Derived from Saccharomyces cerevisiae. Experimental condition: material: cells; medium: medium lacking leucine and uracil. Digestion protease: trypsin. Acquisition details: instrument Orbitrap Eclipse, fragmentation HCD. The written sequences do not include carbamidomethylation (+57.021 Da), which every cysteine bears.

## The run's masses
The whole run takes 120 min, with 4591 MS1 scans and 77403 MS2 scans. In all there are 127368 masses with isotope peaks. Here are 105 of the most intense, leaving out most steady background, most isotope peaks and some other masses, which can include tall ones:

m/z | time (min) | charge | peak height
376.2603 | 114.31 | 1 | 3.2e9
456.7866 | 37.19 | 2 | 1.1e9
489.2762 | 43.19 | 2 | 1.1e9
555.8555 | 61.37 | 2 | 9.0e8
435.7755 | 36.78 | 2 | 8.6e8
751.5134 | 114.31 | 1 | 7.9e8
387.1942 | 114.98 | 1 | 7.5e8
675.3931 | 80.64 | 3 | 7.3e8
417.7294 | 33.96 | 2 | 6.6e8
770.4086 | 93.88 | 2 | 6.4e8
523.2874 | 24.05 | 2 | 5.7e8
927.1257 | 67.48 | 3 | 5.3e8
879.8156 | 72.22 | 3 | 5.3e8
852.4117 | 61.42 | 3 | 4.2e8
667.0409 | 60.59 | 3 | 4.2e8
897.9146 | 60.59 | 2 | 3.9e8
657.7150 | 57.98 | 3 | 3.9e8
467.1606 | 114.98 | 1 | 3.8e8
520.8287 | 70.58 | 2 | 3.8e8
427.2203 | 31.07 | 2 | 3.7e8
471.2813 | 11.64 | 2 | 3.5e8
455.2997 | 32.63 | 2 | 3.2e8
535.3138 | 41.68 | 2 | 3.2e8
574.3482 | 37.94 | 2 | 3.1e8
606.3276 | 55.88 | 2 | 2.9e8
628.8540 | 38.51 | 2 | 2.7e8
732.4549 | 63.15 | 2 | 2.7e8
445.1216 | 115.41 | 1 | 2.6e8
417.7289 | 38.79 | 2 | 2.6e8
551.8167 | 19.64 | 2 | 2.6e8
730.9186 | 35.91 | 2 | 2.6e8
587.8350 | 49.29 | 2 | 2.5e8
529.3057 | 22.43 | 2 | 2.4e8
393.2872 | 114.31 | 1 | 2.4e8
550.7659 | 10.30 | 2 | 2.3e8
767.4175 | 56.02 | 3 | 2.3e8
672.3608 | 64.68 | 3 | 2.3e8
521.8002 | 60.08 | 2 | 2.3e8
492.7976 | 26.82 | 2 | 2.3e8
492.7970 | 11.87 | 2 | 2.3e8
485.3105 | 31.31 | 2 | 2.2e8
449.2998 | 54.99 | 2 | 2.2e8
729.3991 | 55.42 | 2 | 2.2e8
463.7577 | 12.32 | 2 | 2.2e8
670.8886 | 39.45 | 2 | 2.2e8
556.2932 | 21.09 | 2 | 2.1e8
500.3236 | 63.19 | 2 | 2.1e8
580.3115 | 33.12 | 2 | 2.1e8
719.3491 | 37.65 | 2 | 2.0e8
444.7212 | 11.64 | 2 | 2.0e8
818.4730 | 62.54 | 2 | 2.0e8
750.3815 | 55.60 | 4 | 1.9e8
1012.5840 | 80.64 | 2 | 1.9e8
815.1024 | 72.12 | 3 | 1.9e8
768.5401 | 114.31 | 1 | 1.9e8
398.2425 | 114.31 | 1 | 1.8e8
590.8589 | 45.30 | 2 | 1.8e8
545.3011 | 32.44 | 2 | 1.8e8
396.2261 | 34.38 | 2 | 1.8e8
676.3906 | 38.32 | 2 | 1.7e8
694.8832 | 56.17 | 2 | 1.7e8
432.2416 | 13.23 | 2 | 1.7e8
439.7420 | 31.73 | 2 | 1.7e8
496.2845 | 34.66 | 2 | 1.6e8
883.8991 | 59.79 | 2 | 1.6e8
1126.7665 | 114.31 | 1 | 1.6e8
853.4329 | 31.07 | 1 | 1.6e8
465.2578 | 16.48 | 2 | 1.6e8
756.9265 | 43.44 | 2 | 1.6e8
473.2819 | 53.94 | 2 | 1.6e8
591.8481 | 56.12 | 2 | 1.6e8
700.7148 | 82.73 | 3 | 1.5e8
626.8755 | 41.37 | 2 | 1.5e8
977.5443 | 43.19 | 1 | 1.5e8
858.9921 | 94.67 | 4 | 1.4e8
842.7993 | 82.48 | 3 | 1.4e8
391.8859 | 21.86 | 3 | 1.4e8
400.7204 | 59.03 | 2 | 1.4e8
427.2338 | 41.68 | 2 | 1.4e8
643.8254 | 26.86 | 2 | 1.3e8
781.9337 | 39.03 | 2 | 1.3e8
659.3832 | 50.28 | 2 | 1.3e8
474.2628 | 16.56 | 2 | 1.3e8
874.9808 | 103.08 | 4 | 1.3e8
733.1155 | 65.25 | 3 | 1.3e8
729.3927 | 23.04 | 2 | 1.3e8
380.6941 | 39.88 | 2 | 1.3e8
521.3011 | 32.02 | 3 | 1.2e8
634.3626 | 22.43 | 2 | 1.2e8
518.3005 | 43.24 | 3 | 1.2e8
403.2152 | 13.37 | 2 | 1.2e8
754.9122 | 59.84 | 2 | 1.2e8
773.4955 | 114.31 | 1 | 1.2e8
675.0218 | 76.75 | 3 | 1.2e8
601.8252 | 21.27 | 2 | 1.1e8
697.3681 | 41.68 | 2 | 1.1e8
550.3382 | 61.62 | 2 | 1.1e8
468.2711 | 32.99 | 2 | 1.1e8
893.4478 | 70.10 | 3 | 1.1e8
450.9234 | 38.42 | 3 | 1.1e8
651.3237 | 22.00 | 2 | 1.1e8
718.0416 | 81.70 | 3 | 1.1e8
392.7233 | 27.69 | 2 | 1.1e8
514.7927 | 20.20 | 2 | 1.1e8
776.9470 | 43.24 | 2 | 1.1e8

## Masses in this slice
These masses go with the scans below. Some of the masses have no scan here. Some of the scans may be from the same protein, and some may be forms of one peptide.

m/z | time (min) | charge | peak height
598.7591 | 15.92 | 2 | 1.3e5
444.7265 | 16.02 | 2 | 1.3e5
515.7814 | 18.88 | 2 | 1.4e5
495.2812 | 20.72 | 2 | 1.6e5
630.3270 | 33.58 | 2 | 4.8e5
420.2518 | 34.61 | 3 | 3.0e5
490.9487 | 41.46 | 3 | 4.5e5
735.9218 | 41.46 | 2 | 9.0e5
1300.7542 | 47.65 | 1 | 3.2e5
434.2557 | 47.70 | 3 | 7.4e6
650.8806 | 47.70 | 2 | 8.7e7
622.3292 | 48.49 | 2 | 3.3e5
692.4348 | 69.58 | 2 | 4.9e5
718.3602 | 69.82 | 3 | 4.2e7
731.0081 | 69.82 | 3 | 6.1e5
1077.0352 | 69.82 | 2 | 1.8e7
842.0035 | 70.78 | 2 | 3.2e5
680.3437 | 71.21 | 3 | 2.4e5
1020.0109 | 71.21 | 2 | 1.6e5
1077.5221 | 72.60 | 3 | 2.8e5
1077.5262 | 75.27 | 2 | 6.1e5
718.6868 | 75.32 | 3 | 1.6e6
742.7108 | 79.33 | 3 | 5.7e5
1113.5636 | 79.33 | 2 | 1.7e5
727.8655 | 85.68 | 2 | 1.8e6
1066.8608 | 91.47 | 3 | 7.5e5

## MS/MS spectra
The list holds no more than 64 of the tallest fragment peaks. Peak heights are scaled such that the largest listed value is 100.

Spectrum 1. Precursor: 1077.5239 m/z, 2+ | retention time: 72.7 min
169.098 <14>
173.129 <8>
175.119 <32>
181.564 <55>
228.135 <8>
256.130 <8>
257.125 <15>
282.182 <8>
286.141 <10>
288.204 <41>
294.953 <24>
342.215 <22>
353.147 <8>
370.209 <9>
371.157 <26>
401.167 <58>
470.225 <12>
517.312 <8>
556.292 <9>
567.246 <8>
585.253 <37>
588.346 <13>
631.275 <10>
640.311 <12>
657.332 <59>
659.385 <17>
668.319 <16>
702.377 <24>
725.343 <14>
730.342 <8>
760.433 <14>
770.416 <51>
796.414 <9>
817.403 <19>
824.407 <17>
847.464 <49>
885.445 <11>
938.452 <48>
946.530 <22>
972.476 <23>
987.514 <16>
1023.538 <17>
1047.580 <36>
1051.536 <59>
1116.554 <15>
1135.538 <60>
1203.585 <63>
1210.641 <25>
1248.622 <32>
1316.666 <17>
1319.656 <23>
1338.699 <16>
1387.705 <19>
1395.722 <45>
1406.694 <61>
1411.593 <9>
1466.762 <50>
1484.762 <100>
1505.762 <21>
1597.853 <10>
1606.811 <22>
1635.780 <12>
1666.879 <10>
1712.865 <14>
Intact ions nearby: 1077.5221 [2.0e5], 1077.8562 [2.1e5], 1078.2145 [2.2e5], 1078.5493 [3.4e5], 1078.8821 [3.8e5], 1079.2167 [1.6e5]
Fragment assignments: 175.119 (y1 +R), 657.332 (y5), 770.416 (y6 +L), 885.445 (y7 +D), 972.476 (y8 +S), 1135.538 (y9 +Y), 1248.622 (y10 +I), 1319.656 (y11 +A), 1406.694 (y12 +S), 1505.762 (y13 +V), 1606.811 (y14 +T), 401.167 (b3 +N(deam)DK(ac)), 640.311 (y5-NH3), 631.275 (b5-H2O), 730.342 (b6-H2O)
Proposed peptide: N(deam)DK(ac)FTVSAIYSDLPQQER - 90%

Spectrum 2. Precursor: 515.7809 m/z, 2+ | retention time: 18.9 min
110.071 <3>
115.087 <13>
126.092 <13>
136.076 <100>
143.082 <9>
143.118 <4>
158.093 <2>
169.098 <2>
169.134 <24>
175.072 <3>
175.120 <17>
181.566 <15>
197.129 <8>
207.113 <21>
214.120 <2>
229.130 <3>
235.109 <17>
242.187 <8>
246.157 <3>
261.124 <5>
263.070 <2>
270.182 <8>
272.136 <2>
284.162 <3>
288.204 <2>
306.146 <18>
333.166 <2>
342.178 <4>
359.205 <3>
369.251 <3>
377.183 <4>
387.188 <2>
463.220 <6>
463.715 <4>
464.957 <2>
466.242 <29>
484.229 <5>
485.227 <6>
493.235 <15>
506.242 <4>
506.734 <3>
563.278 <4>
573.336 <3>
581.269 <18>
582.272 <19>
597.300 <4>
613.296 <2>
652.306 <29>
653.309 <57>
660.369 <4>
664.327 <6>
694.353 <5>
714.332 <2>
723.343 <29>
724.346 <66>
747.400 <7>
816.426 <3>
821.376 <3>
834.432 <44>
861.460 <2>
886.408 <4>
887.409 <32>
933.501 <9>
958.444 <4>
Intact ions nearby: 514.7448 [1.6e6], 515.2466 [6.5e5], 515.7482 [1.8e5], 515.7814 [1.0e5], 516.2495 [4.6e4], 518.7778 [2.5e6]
Fragment assignments: 175.120 (y1 +R), 359.205 (y3 +PS), 573.336 (y5 +TL), 660.369 (y6 +S), 747.400 (y7 +S), 834.432 (y8 +S), 933.501 (y9 +V), 197.129 (b2 +PV), 284.162 (b3 +S), 158.093 (y1-NH3), 342.178 (y3-NH3), 816.426 (y8-H2O), 169.134 (a2)
Proposed peptide: PVSSSTLPSR - 99%

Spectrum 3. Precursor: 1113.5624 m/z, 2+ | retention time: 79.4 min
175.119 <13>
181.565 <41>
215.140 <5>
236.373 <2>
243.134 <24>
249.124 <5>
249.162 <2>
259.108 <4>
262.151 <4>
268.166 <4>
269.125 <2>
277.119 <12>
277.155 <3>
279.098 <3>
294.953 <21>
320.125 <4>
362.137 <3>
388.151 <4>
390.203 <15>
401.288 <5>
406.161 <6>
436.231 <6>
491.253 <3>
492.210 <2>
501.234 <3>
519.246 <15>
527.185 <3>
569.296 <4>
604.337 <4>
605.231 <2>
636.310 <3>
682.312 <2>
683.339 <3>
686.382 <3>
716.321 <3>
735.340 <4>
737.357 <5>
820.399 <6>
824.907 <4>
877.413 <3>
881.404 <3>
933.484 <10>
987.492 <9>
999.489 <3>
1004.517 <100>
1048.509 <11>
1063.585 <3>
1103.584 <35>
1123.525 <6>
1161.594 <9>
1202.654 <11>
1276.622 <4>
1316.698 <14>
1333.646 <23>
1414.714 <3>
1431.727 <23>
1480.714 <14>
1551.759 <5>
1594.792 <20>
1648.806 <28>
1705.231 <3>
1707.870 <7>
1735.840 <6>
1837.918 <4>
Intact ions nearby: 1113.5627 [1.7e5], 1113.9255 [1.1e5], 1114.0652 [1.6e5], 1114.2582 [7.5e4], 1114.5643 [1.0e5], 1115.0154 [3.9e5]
Fragment assignments: 175.119 (y1 +R), 436.231 (y3 +NF), 636.310 (y5 +AE), 737.357 (y6 +T), 1004.517 (y8 +PK(ac)), 1103.584 (y9 +V), 1202.654 (y10 +V), 1316.698 (y11 +N), 1431.727 (y12 +D), 1594.792 (y13 +Y), 1707.870 (y14 +L), 243.134 (b2 +IE), 390.203 (b3 +F), 519.246 (b4 +E), 1123.525 (b9), 987.492 (y8-NH3), 1048.509 (y17-NH3++), 501.234 (b4-H2O), 215.140 (a2), 491.253 (a4), 249.124 (int. EF-CO), 249.162 (int. LY-CO), 259.108 (int. EF-H2O), 268.166 (int. PK(ac)), 277.119 (int. EF), 277.155 (int. LY), 279.098 (int. YD), 388.151 (int. EFE-H2O), 406.161 (int. EFE), 492.210 (int. YDNV), 569.296 (int. PK(ac)TAE), 683.339 (int. PK(ac)TAEN)
Proposed peptide: IEFELYDNVVPK(ac)TAENFR - 99%

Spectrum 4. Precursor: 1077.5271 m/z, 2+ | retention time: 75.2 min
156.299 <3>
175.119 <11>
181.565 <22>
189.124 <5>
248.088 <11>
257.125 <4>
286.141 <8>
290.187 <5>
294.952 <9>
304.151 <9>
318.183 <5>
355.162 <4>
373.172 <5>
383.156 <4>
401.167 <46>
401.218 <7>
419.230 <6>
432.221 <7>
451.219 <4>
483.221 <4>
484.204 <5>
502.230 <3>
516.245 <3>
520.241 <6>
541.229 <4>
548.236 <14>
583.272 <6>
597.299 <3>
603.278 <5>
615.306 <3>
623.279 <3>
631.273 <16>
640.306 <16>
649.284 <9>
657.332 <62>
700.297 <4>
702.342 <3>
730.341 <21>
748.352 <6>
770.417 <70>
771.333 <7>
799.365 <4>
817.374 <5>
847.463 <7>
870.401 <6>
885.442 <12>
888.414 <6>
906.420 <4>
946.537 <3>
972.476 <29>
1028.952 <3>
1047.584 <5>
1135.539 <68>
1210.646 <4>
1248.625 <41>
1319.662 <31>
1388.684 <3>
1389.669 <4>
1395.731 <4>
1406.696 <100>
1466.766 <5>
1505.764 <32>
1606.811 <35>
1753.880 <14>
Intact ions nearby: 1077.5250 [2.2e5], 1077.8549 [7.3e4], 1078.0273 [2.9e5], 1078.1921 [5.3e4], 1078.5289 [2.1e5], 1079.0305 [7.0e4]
The same precursor as scan 1, but 3 min later. A modification may sit on another residue here, which would move the fragments between the two sites. The peaks in common include that scan's y7, y8, y9, y10, y11, y12, y13 and y14.
Fragment assignments: 175.119 (y1 +R), 432.221 (y3 +QE), 657.332 (y5 +PQ), 770.417 (y6 +L), 885.442 (y7 +D), 972.476 (y8 +S), 1135.539 (y9 +Y), 1248.625 (y10 +I), 1319.662 (y11 +A), 1406.696 (y12 +S), 1505.764 (y13 +V), 1606.811 (y14 +T), 1753.880 (y15 +F), 640.306 (y5-NH3), 1388.684 (y12-H2O), 1389.669 (y12-NH3), 888.414 (b8-H2O), 257.125 (int. QQ), 483.221 (int. PQQE)
Proposed peptide: NDK(carb)FTVSAIYSDLPQQER - 90%

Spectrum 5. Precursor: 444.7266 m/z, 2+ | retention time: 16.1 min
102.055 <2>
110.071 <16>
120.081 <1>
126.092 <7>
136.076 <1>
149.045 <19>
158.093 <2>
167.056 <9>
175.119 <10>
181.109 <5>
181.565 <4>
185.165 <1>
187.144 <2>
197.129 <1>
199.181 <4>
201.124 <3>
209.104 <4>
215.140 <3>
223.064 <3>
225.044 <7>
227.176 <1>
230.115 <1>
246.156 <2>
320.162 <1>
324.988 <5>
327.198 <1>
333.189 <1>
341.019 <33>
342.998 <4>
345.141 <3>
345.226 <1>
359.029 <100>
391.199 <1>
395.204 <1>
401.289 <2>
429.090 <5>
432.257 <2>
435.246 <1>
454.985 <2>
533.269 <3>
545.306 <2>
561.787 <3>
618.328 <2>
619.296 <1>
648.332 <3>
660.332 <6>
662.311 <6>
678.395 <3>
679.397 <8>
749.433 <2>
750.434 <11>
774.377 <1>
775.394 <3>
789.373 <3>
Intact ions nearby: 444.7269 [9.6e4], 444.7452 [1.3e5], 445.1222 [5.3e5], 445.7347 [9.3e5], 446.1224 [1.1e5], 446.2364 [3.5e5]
Fragment assignments: 175.119 (y1 +R), 345.226 (y3 +GL), 545.306 (y5 +AE), 660.332 (y6 +D), 789.373 (y7 +E), 158.093 (y1-NH3), 201.124 (a2), 102.055 (immonium E)
Proposed peptide: VEDAEGLR - 85%

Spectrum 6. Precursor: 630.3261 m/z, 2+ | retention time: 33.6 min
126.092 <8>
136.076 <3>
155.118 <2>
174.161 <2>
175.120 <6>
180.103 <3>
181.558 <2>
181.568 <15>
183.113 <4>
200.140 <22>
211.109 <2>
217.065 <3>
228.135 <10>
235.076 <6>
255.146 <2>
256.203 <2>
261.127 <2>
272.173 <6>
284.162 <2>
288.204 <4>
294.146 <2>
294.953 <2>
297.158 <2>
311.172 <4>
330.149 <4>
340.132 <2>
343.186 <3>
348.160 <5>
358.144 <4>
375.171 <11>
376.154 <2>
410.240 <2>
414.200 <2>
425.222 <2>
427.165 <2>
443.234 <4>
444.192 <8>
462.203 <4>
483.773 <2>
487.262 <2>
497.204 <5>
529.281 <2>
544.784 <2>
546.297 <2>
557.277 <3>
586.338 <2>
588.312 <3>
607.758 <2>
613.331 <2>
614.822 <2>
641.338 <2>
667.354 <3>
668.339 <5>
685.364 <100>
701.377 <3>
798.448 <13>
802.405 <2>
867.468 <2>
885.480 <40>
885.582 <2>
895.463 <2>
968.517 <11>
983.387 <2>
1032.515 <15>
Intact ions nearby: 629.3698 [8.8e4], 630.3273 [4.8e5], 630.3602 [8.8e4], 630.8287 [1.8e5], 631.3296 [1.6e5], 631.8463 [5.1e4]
Fragment assignments: 175.120 (y1 +R), 272.173 (y2 +P), 487.262 (y4 +NT), 588.312 (y5 +T), 685.364 (y6 +P), 343.186 (y6++), 798.448 (y7 +L), 885.480 (y8 +S), 1032.515 (y9 +M(ox)), 228.135 (b2 +NL), 375.171 (b3 +M(ox)), 462.203 (b4 +S), 255.146 (y2-NH3), 667.354 (y6-H2O), 668.339 (y6-NH3), 867.468 (y8-H2O), 968.517 (y9-CH4SO), 211.109 (b2-NH3), 311.172 (b3-CH4SO), 358.144 (b3-NH3), 444.192 (b4-H2O), 557.277 (b5-H2O), 200.140 (a2), 217.065 (int. M(ox)S-H2O), 235.076 (int. M(ox)S), 261.127 (int. LM(ox)), 330.149 (int. LM(ox)S-H2O), 348.160 (int. LM(ox)S), 414.200 (int. PTNT)
Proposed peptide: NLM(ox)SLPTNTPR - 99%

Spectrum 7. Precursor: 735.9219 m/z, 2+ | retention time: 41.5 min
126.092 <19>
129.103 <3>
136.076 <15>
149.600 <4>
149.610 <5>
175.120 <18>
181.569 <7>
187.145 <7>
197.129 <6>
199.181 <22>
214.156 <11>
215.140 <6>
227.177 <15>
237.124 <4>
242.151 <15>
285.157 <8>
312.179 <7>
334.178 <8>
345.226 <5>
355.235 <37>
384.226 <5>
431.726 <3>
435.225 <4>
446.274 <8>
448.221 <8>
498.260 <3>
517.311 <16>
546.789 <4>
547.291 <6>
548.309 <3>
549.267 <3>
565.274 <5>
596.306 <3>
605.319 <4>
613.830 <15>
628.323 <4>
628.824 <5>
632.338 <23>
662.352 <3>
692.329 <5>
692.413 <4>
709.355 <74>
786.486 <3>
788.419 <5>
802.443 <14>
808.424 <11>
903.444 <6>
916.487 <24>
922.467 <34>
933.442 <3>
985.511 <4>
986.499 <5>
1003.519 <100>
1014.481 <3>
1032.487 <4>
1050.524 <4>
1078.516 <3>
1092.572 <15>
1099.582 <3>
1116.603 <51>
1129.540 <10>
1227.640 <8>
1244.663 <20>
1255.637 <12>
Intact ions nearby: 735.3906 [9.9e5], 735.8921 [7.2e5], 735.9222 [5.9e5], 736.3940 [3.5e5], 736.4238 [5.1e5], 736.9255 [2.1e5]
Fragment assignments: 175.120 (y1 +R), 345.226 (y2 +K(ac)), 446.274 (y3 +T), 517.311 (y4 +A), 632.338 (y5 +D), 802.443 (y6 +K(ac)), 916.487 (y7 +N), 1003.519 (y8 +S), 1116.603 (y9 +I), 1244.663 (y10 +Q), 227.177 (b2 +LL), 355.235 (b3 +Q), 985.511 (y8-H2O), 986.499 (y8-NH3), 1099.582 (y9-NH3), 1227.640 (y10-NH3), 613.830 (y10-H2O++), 199.181 (a2), 214.156 (int. LQ-CO), 242.151 (int. LQ), 285.157 (int. NK(ac)), 126.092 (immonium K(ac)-NH3)
Proposed peptide: LLQISNK(ac)DATK(ac)R - 90%

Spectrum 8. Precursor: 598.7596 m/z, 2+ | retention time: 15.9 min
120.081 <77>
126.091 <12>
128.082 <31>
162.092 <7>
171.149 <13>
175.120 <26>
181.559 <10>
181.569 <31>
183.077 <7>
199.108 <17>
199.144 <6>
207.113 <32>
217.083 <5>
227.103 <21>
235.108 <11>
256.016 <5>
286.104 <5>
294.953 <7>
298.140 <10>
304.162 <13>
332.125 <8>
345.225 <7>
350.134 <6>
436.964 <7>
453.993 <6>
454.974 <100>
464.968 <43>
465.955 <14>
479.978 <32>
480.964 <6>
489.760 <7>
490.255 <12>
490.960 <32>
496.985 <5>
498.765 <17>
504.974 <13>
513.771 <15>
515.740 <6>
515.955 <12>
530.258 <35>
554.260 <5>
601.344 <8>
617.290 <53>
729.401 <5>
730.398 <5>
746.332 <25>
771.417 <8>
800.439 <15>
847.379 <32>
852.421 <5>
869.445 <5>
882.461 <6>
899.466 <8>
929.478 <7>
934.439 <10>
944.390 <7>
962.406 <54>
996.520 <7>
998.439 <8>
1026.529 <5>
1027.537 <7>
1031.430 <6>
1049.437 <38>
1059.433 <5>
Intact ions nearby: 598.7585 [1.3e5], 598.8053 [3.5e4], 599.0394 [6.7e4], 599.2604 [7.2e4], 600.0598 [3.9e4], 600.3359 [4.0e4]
Fragment assignments: 175.120 (y1 +R), 304.162 (y2 +E), 530.258 (y4 +PE), 617.290 (y5 +S), 746.332 (y6 +E), 847.379 (y7 +T), 962.406 (y8 +D), 1049.437 (y9 +S), 235.108 (b2 +FS), 350.134 (b3 +D), 944.390 (y8-H2O), 1031.430 (y9-H2O), 332.125 (b3-H2O), 207.113 (a2), 120.081 (immonium F)
Proposed peptide: FSDTESPEER - 99%

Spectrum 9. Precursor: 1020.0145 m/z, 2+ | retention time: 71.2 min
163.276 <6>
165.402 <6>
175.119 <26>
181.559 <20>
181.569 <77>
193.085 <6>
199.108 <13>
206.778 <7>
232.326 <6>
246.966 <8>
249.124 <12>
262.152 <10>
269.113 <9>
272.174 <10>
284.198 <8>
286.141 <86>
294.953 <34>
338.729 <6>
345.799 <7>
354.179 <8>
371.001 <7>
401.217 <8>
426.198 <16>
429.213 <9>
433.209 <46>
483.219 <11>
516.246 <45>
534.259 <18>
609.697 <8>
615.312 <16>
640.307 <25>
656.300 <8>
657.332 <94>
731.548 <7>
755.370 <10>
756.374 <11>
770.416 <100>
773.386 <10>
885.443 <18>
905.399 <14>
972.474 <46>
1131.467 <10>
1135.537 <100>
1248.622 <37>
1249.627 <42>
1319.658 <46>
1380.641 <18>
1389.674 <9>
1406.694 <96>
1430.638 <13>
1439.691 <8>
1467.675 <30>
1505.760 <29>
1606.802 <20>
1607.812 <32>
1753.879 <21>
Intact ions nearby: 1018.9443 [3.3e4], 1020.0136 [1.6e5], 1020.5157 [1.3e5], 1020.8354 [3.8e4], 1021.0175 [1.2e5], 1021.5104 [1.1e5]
Compared with scan 1, the neutral mass is about 115.02 Da lighter. Shared peaks include scan 1's y7, y8, y9, y10, y11, y12, y13 and y14. Moved by the same mass: that scan's b3 to 286.141 (b2 here).
Fragment assignments: 175.119 (y1 +R), 657.332 (y5), 770.416 (y6 +L), 885.443 (y7 +D), 972.474 (y8 +S), 1135.537 (y9 +Y), 1248.622 (y10 +I), 1319.658 (y11 +A), 1406.694 (y12 +S), 1505.760 (y13 +V), 1606.802 (y14 +T), 1753.879 (y15 +F), 286.141 (b2 +DK(ac)), 433.209 (b3 +F), 534.259 (b4 +T), 640.307 (y5-NH3), 1389.674 (y12-NH3), 269.113 (b2-NH3), 516.246 (b4-H2O), 615.312 (b5-H2O), 773.386 (b7-H2O), 249.124 (int. FT), 354.179 (int. PQQ), 483.219 (int. PQQE), 1249.627 (y10 M+1), 1607.812 (y14 M+1)
Proposed peptide: DK(ac)FTVSAIYSDLPQQER - 99%

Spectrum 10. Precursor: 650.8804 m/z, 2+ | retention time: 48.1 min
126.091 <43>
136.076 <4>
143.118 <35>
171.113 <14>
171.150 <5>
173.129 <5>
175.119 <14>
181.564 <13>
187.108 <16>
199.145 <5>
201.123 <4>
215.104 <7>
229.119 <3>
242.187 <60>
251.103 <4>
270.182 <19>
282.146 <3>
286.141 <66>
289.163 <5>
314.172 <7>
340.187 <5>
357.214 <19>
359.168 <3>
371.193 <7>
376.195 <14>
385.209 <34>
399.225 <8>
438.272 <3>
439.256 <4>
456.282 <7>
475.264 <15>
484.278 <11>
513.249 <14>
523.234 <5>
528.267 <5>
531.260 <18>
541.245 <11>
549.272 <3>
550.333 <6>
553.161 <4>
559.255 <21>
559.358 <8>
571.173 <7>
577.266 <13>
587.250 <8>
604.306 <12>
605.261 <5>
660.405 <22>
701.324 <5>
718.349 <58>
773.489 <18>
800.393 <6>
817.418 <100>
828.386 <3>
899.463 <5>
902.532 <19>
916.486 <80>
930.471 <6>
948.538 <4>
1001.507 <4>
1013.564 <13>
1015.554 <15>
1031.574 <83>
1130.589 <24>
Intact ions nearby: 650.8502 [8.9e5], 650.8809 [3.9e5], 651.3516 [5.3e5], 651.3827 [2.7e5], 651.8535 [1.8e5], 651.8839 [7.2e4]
Fragment assignments: 175.119 (y1 +R), 559.358 (y4 +TK(ac)L), 660.405 (y5 +T), 773.489 (y6 +L), 902.532 (y7 +E), 1031.574 (y8 +E), 270.182 (b2 +K(ac)V), 399.225 (b3 +E), 528.267 (b4 +E), 143.118 (a1), 242.187 (a2), 126.091 (immonium K(ac)-NH3)
Proposed peptide: K(ac)VEELTTK(ac)LR - 90%

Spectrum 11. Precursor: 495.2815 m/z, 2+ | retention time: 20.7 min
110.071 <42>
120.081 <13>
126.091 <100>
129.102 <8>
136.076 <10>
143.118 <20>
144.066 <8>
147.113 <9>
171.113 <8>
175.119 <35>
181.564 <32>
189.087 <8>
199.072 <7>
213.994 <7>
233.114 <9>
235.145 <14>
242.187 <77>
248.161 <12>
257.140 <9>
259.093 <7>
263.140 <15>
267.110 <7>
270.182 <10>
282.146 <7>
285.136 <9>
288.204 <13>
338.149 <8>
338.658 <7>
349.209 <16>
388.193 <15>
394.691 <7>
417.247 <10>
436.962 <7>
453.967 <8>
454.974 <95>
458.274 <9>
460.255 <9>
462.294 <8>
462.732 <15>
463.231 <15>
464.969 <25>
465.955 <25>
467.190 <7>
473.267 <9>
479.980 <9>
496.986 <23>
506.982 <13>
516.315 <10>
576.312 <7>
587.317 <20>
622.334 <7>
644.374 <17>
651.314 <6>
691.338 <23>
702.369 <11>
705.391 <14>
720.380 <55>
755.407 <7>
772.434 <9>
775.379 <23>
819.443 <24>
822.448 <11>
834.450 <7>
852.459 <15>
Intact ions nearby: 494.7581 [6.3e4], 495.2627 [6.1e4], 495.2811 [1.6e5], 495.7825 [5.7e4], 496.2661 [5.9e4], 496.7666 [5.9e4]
Compared with scan 10, the neutral mass is about 311.20 Da lighter. Shared peaks include that scan's b2. Moved by the same mass: scan 10's y4 to 248.161 (y2 here), y5 to 349.209 (y3 here), y6 to 462.294 (y4 here), y8 to 720.380 (y6 here).
Fragment assignments: 147.113 (y1 +K), 248.161 (y2 +T), 349.209 (y3 +T), 462.294 (y4 +L), 720.380 (y6 +EE), 819.443 (y7 +V), 270.182 (b2 +K(ac)V), 129.102 (y1-H2O), 702.369 (y6-H2O), 143.118 (a1), 242.187 (a2), 126.091 (immonium K(ac)-NH3)
Proposed peptide: K(ac)VEELTTK - 99%
Likely co-fragmented peptide: DTQQVELR (2+), giving 175.119 (y1), 288.204 (y2), 417.247 (y3), 516.315 (y4), 644.374 (y5), 772.434 (y6)

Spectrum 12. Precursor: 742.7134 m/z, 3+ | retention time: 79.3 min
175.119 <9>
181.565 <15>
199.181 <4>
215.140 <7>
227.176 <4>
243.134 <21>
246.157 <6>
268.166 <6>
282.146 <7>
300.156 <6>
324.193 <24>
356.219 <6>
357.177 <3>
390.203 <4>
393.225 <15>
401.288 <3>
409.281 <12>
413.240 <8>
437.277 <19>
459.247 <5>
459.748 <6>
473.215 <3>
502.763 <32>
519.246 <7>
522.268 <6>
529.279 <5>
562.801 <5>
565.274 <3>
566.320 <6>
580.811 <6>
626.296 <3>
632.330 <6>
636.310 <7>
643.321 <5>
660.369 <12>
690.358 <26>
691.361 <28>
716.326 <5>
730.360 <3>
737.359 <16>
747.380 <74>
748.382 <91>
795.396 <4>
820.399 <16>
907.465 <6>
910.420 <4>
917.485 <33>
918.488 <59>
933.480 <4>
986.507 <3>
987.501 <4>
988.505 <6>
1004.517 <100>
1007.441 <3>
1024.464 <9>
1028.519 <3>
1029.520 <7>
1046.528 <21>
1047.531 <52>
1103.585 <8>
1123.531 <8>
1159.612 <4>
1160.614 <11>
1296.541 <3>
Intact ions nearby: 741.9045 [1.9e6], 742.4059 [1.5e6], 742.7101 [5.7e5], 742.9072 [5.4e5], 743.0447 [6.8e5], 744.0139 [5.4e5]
Same neutral mass as scan 3, in a different charge state and at about the same time. Recurring here: that scan's b3, b4, b9, y1, y5, y6, y8 and y9.
Fragment assignments: 175.119 (y1 +R), 565.274 (y4 +ENF), 636.310 (y5 +A), 737.359 (y6 +T), 907.465 (y7 +K(ac)), 1004.517 (y8 +P), 502.763 (y8++), 1103.585 (y9 +V), 243.134 (b2 +IE), 390.203 (b3 +F), 519.246 (b4 +E), 632.330 (b5 +L), 795.396 (b6 +Y), 910.420 (b7 +D), 1024.464 (b8 +N), 1123.531 (b9 +V), 986.507 (y8-H2O), 1007.441 (b8-NH3), 215.140 (a2)
Proposed peptide: IEFELYDNVVPK(ac)TAENFR - 99%
Likely co-fragmented peptide: FGDSSSPAFGDLDLCGSDLIR (3+), giving 401.288 (y3), 660.369 (y6), 820.399 (y7), 933.480 (y8), 1296.541 (b13)

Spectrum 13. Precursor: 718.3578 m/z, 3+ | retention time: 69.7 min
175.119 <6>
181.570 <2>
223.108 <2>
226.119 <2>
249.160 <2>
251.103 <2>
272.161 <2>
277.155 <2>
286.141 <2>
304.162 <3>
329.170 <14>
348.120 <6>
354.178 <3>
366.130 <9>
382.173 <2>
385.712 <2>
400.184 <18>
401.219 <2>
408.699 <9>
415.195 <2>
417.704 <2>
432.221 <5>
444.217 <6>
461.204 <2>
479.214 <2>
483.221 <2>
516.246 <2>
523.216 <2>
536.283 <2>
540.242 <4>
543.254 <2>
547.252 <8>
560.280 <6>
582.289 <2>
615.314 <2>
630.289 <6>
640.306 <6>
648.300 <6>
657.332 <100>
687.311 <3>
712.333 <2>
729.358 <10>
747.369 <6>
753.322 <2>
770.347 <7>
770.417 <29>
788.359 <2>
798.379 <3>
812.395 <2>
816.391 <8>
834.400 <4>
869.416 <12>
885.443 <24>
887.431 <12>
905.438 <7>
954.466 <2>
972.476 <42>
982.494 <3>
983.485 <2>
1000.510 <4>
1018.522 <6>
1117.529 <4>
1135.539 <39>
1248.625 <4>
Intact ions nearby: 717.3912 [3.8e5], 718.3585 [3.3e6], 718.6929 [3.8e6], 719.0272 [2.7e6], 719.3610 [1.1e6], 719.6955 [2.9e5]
Compared with scan 1, the neutral mass is about 0.98 Da lighter. Shared peaks include that scan's y1, y5, y6, y7, y8, y9 and y10. Shifted by that mass: that scan's b3 to 400.184.
Fragment assignments: 175.119 (y1 +R), 304.162 (y2 +E), 432.221 (y3 +Q), 560.280 (y4 +Q), 657.332 (y5 +P), 329.170 (y5++), 770.417 (y6 +L), 385.712 (y6++), 885.443 (y7 +D), 972.476 (y8 +S), 1135.539 (y9 +Y), 1248.625 (y10 +I), 400.184 (b3 +NDK(ac)), 547.252 (b4 +F), 648.300 (b5 +T), 747.369 (b6 +V), 834.400 (b7 +S), 417.704 (b7++), 905.438 (b8 +A), 1018.522 (b9 +I), 415.195 (y3-NH3), 543.254 (y4-NH3), 640.306 (y5-NH3), 954.466 (y8-H2O), 1117.529 (y9-H2O), 382.173 (b3-H2O), 630.289 (b5-H2O), 729.358 (b6-H2O), 816.391 (b7-H2O), 408.699 (b7-H2O++), 887.431 (b8-H2O), 444.217 (b8-H2O++), 1000.510 (b9-H2O), 582.289 (b10-H2O++), 223.108 (int. YS-CO), 226.119 (int. PQ), 249.160 (int. IY-CO), 251.103 (int. YS), 272.161 (int. SAI), 277.155 (int. IY), 286.141 (int. DK(ac)), 348.120 (int. YSD-H2O), 354.178 (int. PQQ), 366.130 (int. YSD), 479.214 (int. IYSD), 483.221 (int. PQQE)
Proposed peptide: NDK(ac)FTVSAIYSDLPQQER - 95%

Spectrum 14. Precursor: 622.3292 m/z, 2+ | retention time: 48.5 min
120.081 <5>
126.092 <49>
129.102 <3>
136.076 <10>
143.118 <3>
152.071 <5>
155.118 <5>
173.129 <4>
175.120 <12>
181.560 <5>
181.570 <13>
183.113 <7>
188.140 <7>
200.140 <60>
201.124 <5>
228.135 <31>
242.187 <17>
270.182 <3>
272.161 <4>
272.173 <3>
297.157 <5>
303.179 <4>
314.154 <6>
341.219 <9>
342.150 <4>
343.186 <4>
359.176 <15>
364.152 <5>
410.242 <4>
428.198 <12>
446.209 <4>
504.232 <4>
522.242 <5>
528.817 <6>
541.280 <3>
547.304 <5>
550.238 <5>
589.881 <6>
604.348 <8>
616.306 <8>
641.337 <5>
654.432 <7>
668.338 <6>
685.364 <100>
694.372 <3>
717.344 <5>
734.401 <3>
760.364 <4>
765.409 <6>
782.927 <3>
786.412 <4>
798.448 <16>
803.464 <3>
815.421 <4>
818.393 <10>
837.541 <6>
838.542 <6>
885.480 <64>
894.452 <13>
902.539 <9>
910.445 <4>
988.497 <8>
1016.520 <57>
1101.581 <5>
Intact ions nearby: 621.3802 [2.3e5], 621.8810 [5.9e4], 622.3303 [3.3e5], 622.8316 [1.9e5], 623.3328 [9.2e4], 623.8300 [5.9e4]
Compared with scan 6, this peptide measures about 15.99 Da lighter. Recurring here: scan 6's b2, y1, y2, y6, y6++, y7 and y8. Moved by the same mass: that scan's b3 to 359.176, b4 to 446.209, y9 to 1016.520.
Fragment assignments: 175.120 (y1 +R), 272.173 (y2 +P), 685.364 (y6), 343.186 (y6++), 798.448 (y7 +L), 885.480 (y8 +S), 1016.520 (y9 +M), 228.135 (b2 +NL), 359.176 (b3 +M), 446.209 (b4 +S), 668.338 (y6-NH3), 342.150 (b3-NH3), 428.198 (b4-H2O), 541.280 (b5-H2O), 200.140 (a2), 173.129 (int. SL-CO), 183.113 (int. SL-H2O), 201.124 (int. SL)
Proposed peptide: NLMSLPTNTPR - 99%

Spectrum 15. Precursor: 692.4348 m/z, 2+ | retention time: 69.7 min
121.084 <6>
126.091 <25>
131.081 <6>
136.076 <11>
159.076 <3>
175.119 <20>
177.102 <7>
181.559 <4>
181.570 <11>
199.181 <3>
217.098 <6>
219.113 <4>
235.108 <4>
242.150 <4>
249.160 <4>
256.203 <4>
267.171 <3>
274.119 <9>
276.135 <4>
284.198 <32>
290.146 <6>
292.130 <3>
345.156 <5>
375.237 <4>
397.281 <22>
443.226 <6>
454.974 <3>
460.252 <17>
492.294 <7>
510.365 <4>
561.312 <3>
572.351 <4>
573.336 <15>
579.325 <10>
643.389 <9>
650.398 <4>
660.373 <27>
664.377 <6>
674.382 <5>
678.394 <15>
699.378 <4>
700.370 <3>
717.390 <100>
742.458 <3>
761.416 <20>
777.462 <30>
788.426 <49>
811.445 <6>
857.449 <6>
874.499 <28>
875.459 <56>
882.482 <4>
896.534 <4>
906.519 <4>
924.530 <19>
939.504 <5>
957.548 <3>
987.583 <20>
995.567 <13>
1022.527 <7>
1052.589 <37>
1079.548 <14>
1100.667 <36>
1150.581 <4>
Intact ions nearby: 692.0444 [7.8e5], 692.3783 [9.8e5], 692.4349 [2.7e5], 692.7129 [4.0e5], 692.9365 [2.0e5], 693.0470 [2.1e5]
Fragment assignments: 175.119 (y1 +R), 674.382 (y5), 761.416 (y6 +S), 874.499 (y7 +I), 987.583 (y8 +I), 1100.667 (y9 +L), 284.198 (b2 +IK(ac)), 397.281 (b3 +L), 510.365 (b4 +I), 267.171 (b2-NH3), 256.203 (a2), 126.091 (immonium K(ac)-NH3)
Proposed peptide: IK(ac)LIISSIK(ac)ER - 85%

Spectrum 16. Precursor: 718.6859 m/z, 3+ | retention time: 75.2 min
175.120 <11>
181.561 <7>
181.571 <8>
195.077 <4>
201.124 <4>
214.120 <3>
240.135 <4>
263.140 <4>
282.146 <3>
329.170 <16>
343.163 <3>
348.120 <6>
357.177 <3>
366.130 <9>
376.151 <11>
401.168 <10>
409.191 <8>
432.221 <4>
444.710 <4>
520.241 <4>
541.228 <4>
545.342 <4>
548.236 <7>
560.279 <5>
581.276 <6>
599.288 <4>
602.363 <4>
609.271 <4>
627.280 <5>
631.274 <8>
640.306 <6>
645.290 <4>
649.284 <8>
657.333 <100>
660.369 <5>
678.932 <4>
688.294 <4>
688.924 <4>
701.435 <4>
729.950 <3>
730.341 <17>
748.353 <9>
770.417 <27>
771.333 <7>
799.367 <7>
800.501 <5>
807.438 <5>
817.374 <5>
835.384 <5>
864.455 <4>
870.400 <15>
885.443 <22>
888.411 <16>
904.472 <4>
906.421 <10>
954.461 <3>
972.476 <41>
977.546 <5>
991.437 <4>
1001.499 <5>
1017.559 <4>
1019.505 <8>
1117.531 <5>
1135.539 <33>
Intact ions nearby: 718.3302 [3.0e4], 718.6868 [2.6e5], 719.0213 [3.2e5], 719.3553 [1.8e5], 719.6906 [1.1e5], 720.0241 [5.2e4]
The same neutral mass as scan 4, at another charge and at about the same time. Recurring here: scan 4's y1, y3, y5, y6, y7, y8 and y9.
Fragment assignments: 175.120 (y1 +R), 432.221 (y3 +QE), 560.279 (y4 +Q), 657.333 (y5 +P), 329.170 (y5++), 770.417 (y6 +L), 885.443 (y7 +D), 972.476 (y8 +S), 1135.539 (y9 +Y), 1019.505 (b9), 640.306 (y5-NH3), 954.461 (y8-H2O), 1117.531 (y9-H2O), 409.191 (b7-H2O++), 888.411 (b8-H2O), 444.710 (b8-H2O++), 1001.499 (b9-H2O), 201.124 (int. TV), 348.120 (int. YSD-H2O), 366.130 (int. YSD)
Proposed peptide: NDK(carb)FTVSAIYSDLPQQER - 70% or (carb)-NDKFTVSAIYSDLPQQER - 15%

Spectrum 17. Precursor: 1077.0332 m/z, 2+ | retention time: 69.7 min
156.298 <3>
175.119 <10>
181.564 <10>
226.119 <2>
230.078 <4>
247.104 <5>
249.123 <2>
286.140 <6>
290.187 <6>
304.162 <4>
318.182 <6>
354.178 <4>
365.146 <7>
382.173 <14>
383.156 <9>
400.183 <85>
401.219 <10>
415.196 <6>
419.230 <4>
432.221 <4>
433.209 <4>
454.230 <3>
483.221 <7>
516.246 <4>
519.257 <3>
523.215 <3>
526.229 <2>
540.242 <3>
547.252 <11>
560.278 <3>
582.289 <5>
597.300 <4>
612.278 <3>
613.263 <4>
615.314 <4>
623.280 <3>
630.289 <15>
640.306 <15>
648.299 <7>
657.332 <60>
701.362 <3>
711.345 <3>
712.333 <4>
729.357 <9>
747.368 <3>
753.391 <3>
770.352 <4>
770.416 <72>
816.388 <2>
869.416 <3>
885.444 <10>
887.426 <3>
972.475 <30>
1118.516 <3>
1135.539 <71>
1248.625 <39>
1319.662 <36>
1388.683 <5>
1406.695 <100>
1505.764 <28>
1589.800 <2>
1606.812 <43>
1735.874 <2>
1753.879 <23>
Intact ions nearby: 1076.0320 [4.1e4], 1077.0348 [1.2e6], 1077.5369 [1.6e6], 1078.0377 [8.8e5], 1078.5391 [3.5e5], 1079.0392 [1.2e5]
The same neutral mass as scan 13, at another charge and at about the same time. Recurring here: scan 13's y3, y4, y5, y6, y7, y8, y9 and y10.
Fragment assignments: 175.119 (y1 +R), 304.162 (y2 +E), 432.221 (y3 +Q), 560.278 (y4 +Q), 657.332 (y5 +P), 770.416 (y6 +L), 885.444 (y7 +D), 972.475 (y8 +S), 1135.539 (y9 +Y), 1248.625 (y10 +I), 1319.662 (y11 +A), 1406.695 (y12 +S), 1505.764 (y13 +V), 753.391 (y13++), 1606.812 (y14 +T), 1753.879 (y15 +F), 230.078 (b2 +ND), 400.183 (b3 +K(ac)), 547.252 (b4 +F), 648.299 (b5 +T), 747.368 (b6 +V), 415.196 (y3-NH3), 640.306 (y5-NH3), 1118.516 (y9-NH3), 1388.683 (y12-H2O), 1735.874 (y15-H2O), 382.173 (b3-H2O), 383.156 (b3-NH3), 630.289 (b5-H2O), 729.357 (b6-H2O), 816.388 (b7-H2O), 887.426 (b8-H2O), 582.289 (b10-H2O++), 519.257 (a4), 226.119 (int. PQ), 249.123 (int. FT), 286.140 (int. DK(ac)), 290.187 (int. K(ac)F-CO), 318.182 (int. K(ac)F), 354.178 (int. PQQ), 401.219 (int. K(ac)FT-H2O), 419.230 (int. K(ac)FT), 433.209 (int. DK(ac)F), 454.230 (int. DLPQ), 483.221 (int. PQQE)
Proposed peptide: NDK(ac)FTVSAIYSDLPQQER - 99%

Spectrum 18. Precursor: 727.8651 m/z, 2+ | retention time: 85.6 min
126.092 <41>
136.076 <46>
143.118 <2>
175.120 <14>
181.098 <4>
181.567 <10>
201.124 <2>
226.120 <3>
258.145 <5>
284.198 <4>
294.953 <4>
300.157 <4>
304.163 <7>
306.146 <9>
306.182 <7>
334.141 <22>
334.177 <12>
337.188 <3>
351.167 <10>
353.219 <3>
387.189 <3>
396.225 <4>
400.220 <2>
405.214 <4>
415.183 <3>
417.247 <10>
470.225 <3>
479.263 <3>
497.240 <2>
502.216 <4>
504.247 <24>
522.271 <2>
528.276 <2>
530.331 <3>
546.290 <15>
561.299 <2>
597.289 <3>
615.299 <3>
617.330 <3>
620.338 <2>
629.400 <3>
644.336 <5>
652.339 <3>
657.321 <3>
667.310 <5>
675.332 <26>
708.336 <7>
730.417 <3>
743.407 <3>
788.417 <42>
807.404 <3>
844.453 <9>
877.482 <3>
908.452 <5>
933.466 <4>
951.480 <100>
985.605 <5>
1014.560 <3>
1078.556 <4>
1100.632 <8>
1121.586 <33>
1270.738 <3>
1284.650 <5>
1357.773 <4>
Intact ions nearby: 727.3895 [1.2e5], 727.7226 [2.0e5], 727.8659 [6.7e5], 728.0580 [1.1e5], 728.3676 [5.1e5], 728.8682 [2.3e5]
Fragment assignments: 175.120 (y1 +R), 304.163 (y2 +E), 417.247 (y3 +L), 546.290 (y4 +E), 675.332 (y5 +E), 788.417 (y6 +L), 951.480 (y7 +Y), 1121.586 (y8 +K(ac)), 561.299 (y8++), 1284.650 (y9 +Y), 334.141 (b3 +(ac)-GAY), 504.247 (b4 +K(ac)), 667.310 (b5 +Y), 400.220 (y3-NH3), 528.276 (y4-H2O), 657.321 (y5-H2O), 933.466 (y7-H2O), 306.146 (a3), 306.182 (int. YK(ac)-CO), 334.177 (int. YK(ac)), 405.214 (int. AYK(ac)), 497.240 (int. YK(ac)Y), 126.092 (immonium K(ac)-NH3), 136.076 (immonium Y), 143.118 (immonium K(ac))
Proposed peptide: (ac)-GAYK(ac)YLEELER - 99%

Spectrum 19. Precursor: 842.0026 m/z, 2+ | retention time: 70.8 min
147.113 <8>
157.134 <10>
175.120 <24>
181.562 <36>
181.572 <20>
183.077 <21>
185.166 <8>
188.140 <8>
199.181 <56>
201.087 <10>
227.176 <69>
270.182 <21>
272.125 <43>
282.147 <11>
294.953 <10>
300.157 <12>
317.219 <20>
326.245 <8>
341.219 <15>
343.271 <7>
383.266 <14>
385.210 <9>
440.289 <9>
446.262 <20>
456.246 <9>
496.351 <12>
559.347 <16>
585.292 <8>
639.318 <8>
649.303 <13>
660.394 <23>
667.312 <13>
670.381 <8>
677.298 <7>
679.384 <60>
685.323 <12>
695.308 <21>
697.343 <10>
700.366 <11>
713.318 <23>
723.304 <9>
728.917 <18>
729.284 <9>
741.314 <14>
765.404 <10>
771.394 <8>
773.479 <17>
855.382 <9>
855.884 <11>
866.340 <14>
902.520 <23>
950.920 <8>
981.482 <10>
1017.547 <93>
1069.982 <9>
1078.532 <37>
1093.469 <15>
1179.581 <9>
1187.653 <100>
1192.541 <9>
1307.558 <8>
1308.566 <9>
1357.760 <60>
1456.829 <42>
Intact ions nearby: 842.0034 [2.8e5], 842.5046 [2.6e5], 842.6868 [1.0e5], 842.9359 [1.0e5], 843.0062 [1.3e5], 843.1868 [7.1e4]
Fragment assignments: 147.113 (y1 +K), 317.219 (y3 +GI), 446.262 (y4 +E), 559.347 (y5 +L), 660.394 (y6 +T), 773.479 (y7 +L), 902.520 (y8 +E), 1017.547 (y9 +D), 1187.653 (y10 +K(ac)), 1357.760 (y11 +K(ac)), 679.384 (y11++), 1456.829 (y12 +V), 728.917 (y12++), 227.176 (b2 +IL), 326.245 (b3 +V), 496.351 (b4 +K(ac)), 670.381 (y11-H2O++), 199.181 (a2), 270.182 (int. VK(ac)), 282.147 (int. LEG-H2O), 300.157 (int. LEG), 341.219 (int. K(ac)K(ac)), 383.266 (int. LVK(ac)), 440.289 (int. VK(ac)K(ac)), 456.246 (int. K(ac)K(ac)D), 585.292 (int. K(ac)K(ac)DE)
Proposed peptide: ILVK(ac)K(ac)DELTLEGIK - 90%

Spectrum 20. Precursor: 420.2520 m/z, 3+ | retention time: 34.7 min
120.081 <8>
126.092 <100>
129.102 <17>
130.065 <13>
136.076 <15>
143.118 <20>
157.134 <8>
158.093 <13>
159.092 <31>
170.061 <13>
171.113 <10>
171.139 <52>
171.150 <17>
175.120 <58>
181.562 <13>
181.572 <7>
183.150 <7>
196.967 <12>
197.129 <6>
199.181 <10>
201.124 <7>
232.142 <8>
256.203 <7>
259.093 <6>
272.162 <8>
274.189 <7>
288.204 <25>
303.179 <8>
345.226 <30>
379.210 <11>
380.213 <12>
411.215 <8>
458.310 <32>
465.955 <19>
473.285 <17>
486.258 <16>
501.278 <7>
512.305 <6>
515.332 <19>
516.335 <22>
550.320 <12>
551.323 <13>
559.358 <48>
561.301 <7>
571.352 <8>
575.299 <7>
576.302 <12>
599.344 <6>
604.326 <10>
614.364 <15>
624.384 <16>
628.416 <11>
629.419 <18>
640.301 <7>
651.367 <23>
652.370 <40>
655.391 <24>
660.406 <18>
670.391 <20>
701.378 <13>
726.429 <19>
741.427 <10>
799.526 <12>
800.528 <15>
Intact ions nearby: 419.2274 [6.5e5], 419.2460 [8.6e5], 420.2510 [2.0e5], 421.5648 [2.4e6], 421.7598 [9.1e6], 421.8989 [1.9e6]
Against scan 10, the neutral mass is about 42.01 Da lighter. Recurring here: scan 10's y1, y4 and y5. Moved by the same mass: scan 10's b4 to 486.258.
Fragment assignments: 175.120 (y1 +R), 288.204 (y2 +L), 458.310 (y3 +K(ac)), 559.358 (y4 +T), 660.406 (y5 +T), 486.258 (b4), 599.344 (b5 +L), 158.093 (y1-NH3), 571.352 (a5), 126.092 (immonium K(ac)-NH3), 143.118 (immonium K(ac))
Proposed peptide: KVEELTTK(ac)LR - 99%

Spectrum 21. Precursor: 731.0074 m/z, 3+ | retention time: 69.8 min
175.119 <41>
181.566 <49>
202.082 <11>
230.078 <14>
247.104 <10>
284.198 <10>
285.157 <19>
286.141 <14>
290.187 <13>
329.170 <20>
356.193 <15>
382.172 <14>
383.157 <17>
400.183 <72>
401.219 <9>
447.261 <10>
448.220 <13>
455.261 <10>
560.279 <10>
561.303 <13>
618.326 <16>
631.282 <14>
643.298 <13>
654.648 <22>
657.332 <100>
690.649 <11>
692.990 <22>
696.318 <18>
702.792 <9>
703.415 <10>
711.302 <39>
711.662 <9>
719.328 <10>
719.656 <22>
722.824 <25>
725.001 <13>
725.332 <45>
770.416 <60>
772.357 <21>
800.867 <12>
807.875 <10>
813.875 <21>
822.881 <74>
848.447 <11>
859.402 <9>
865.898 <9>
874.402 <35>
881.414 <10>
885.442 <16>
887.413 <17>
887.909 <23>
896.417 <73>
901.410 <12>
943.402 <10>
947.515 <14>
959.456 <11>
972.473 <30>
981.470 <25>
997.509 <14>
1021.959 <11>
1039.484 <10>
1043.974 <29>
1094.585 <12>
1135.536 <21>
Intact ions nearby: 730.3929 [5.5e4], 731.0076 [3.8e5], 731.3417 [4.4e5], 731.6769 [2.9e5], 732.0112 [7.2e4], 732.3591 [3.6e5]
Relative to scan 4, this peptide measures about 36.96 Da heavier. Shared peaks include scan 4's y1, y5, y6, y7, y8 and y9.
Fragment assignments: 175.119 (y1 +R), 560.279 (y4 +QQE), 657.332 (y5 +P), 329.170 (y5++), 770.416 (y6 +L), 885.442 (y7 +D), 972.473 (y8 +S), 1135.536 (y9 +Y), 981.470 (y16++), 654.648 (y16+++), 692.990 (y17+++ +D), 230.078 (b2 +ND), 943.402 (b8), 711.302 (b12++), 702.792 (b12-NH3++), 202.082 (a2), 725.001 (precursor-H2O+++), 725.332 (precursor-NH3+++)
Proposed peptide: NDKFT(ph)VSAIYSDLPQQER - 60% or NDKFTVS(ph)AIYSDLPQQER - 35%

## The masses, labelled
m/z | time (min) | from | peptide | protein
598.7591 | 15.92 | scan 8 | FSDTESPEER | IKS1
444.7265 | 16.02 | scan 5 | VEDAEGLR | TIF1
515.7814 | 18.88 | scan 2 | PVSSSTLPSR | IKS1
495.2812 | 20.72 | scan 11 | K(ac)VEELTTK | TIF1
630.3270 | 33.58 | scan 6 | NLM(ox)SLPTNTPR | VSB1
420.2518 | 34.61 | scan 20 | KVEELTTK(ac)LR | TIF1
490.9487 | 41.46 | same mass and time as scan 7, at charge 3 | LLQISNK(ac)DATK(ac)R | VSB1
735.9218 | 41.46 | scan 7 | LLQISNK(ac)DATK(ac)R | VSB1
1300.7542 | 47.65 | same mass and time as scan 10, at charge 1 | K(ac)VEELTTK(ac)LR | TIF1
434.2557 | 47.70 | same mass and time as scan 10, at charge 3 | K(ac)VEELTTK(ac)LR | TIF1
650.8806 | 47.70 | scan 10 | K(ac)VEELTTK(ac)LR | TIF1
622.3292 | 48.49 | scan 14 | NLMSLPTNTPR | VSB1
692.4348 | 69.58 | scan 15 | IK(ac)LIISSIK(ac)ER | VSB1
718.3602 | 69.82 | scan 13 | NDK(ac)FTVSAIYSDLPQQER | TIF1
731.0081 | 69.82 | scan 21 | NDKFT(ph)VSAIYSDLPQQER (site uncertain) | TIF1
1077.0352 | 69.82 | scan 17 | NDK(ac)FTVSAIYSDLPQQER | TIF1
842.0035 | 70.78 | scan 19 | ILVK(ac)K(ac)DELTLEGIK | TIF1
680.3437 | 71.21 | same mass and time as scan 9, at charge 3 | DK(ac)FTVSAIYSDLPQQER | TIF1
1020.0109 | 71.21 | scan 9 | DK(ac)FTVSAIYSDLPQQER | TIF1
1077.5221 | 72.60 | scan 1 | N(deam)DK(ac)FTVSAIYSDLPQQER | TIF1
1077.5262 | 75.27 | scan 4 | NDK(carb)FTVSAIYSDLPQQER | TIF1
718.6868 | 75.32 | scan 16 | NDK(carb)FTVSAIYSDLPQQER (site uncertain) | TIF1
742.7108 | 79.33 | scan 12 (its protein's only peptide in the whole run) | IEFELYDNVVPK(ac)TAENFR | CPR3 (rests on one peptide)
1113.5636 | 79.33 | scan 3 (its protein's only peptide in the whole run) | IEFELYDNVVPK(ac)TAENFR | CPR3 (rests on one peptide)
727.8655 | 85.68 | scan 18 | (ac)-GAYK(ac)YLEELER | RPL15B
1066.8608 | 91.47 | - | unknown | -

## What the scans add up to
- Scans 1, 4, 5, 9, 10, 11, 13, 16, 17, 19, 20 and 21: 6 peptides of ATP-dependent RNA helicase eIF4A (TIF1, P10081). These scans cover residues 131-138, 222-235 and 272-299 of its 395 residues.
- Scans 2 and 8: 2 peptides of Probable serine/threonine-protein kinase IKS1 (IKS1, P47042). These scans cover residues 294-303 and 422-431 of its 667 residues.
- Scans 6, 7, 14 and 15: 3 peptides of Vacuolar basic amino acid transporter VSB1 (VSB1, P53273). These scans cover residues 694-705, 742-752 and 839-849 of its 1036 residues.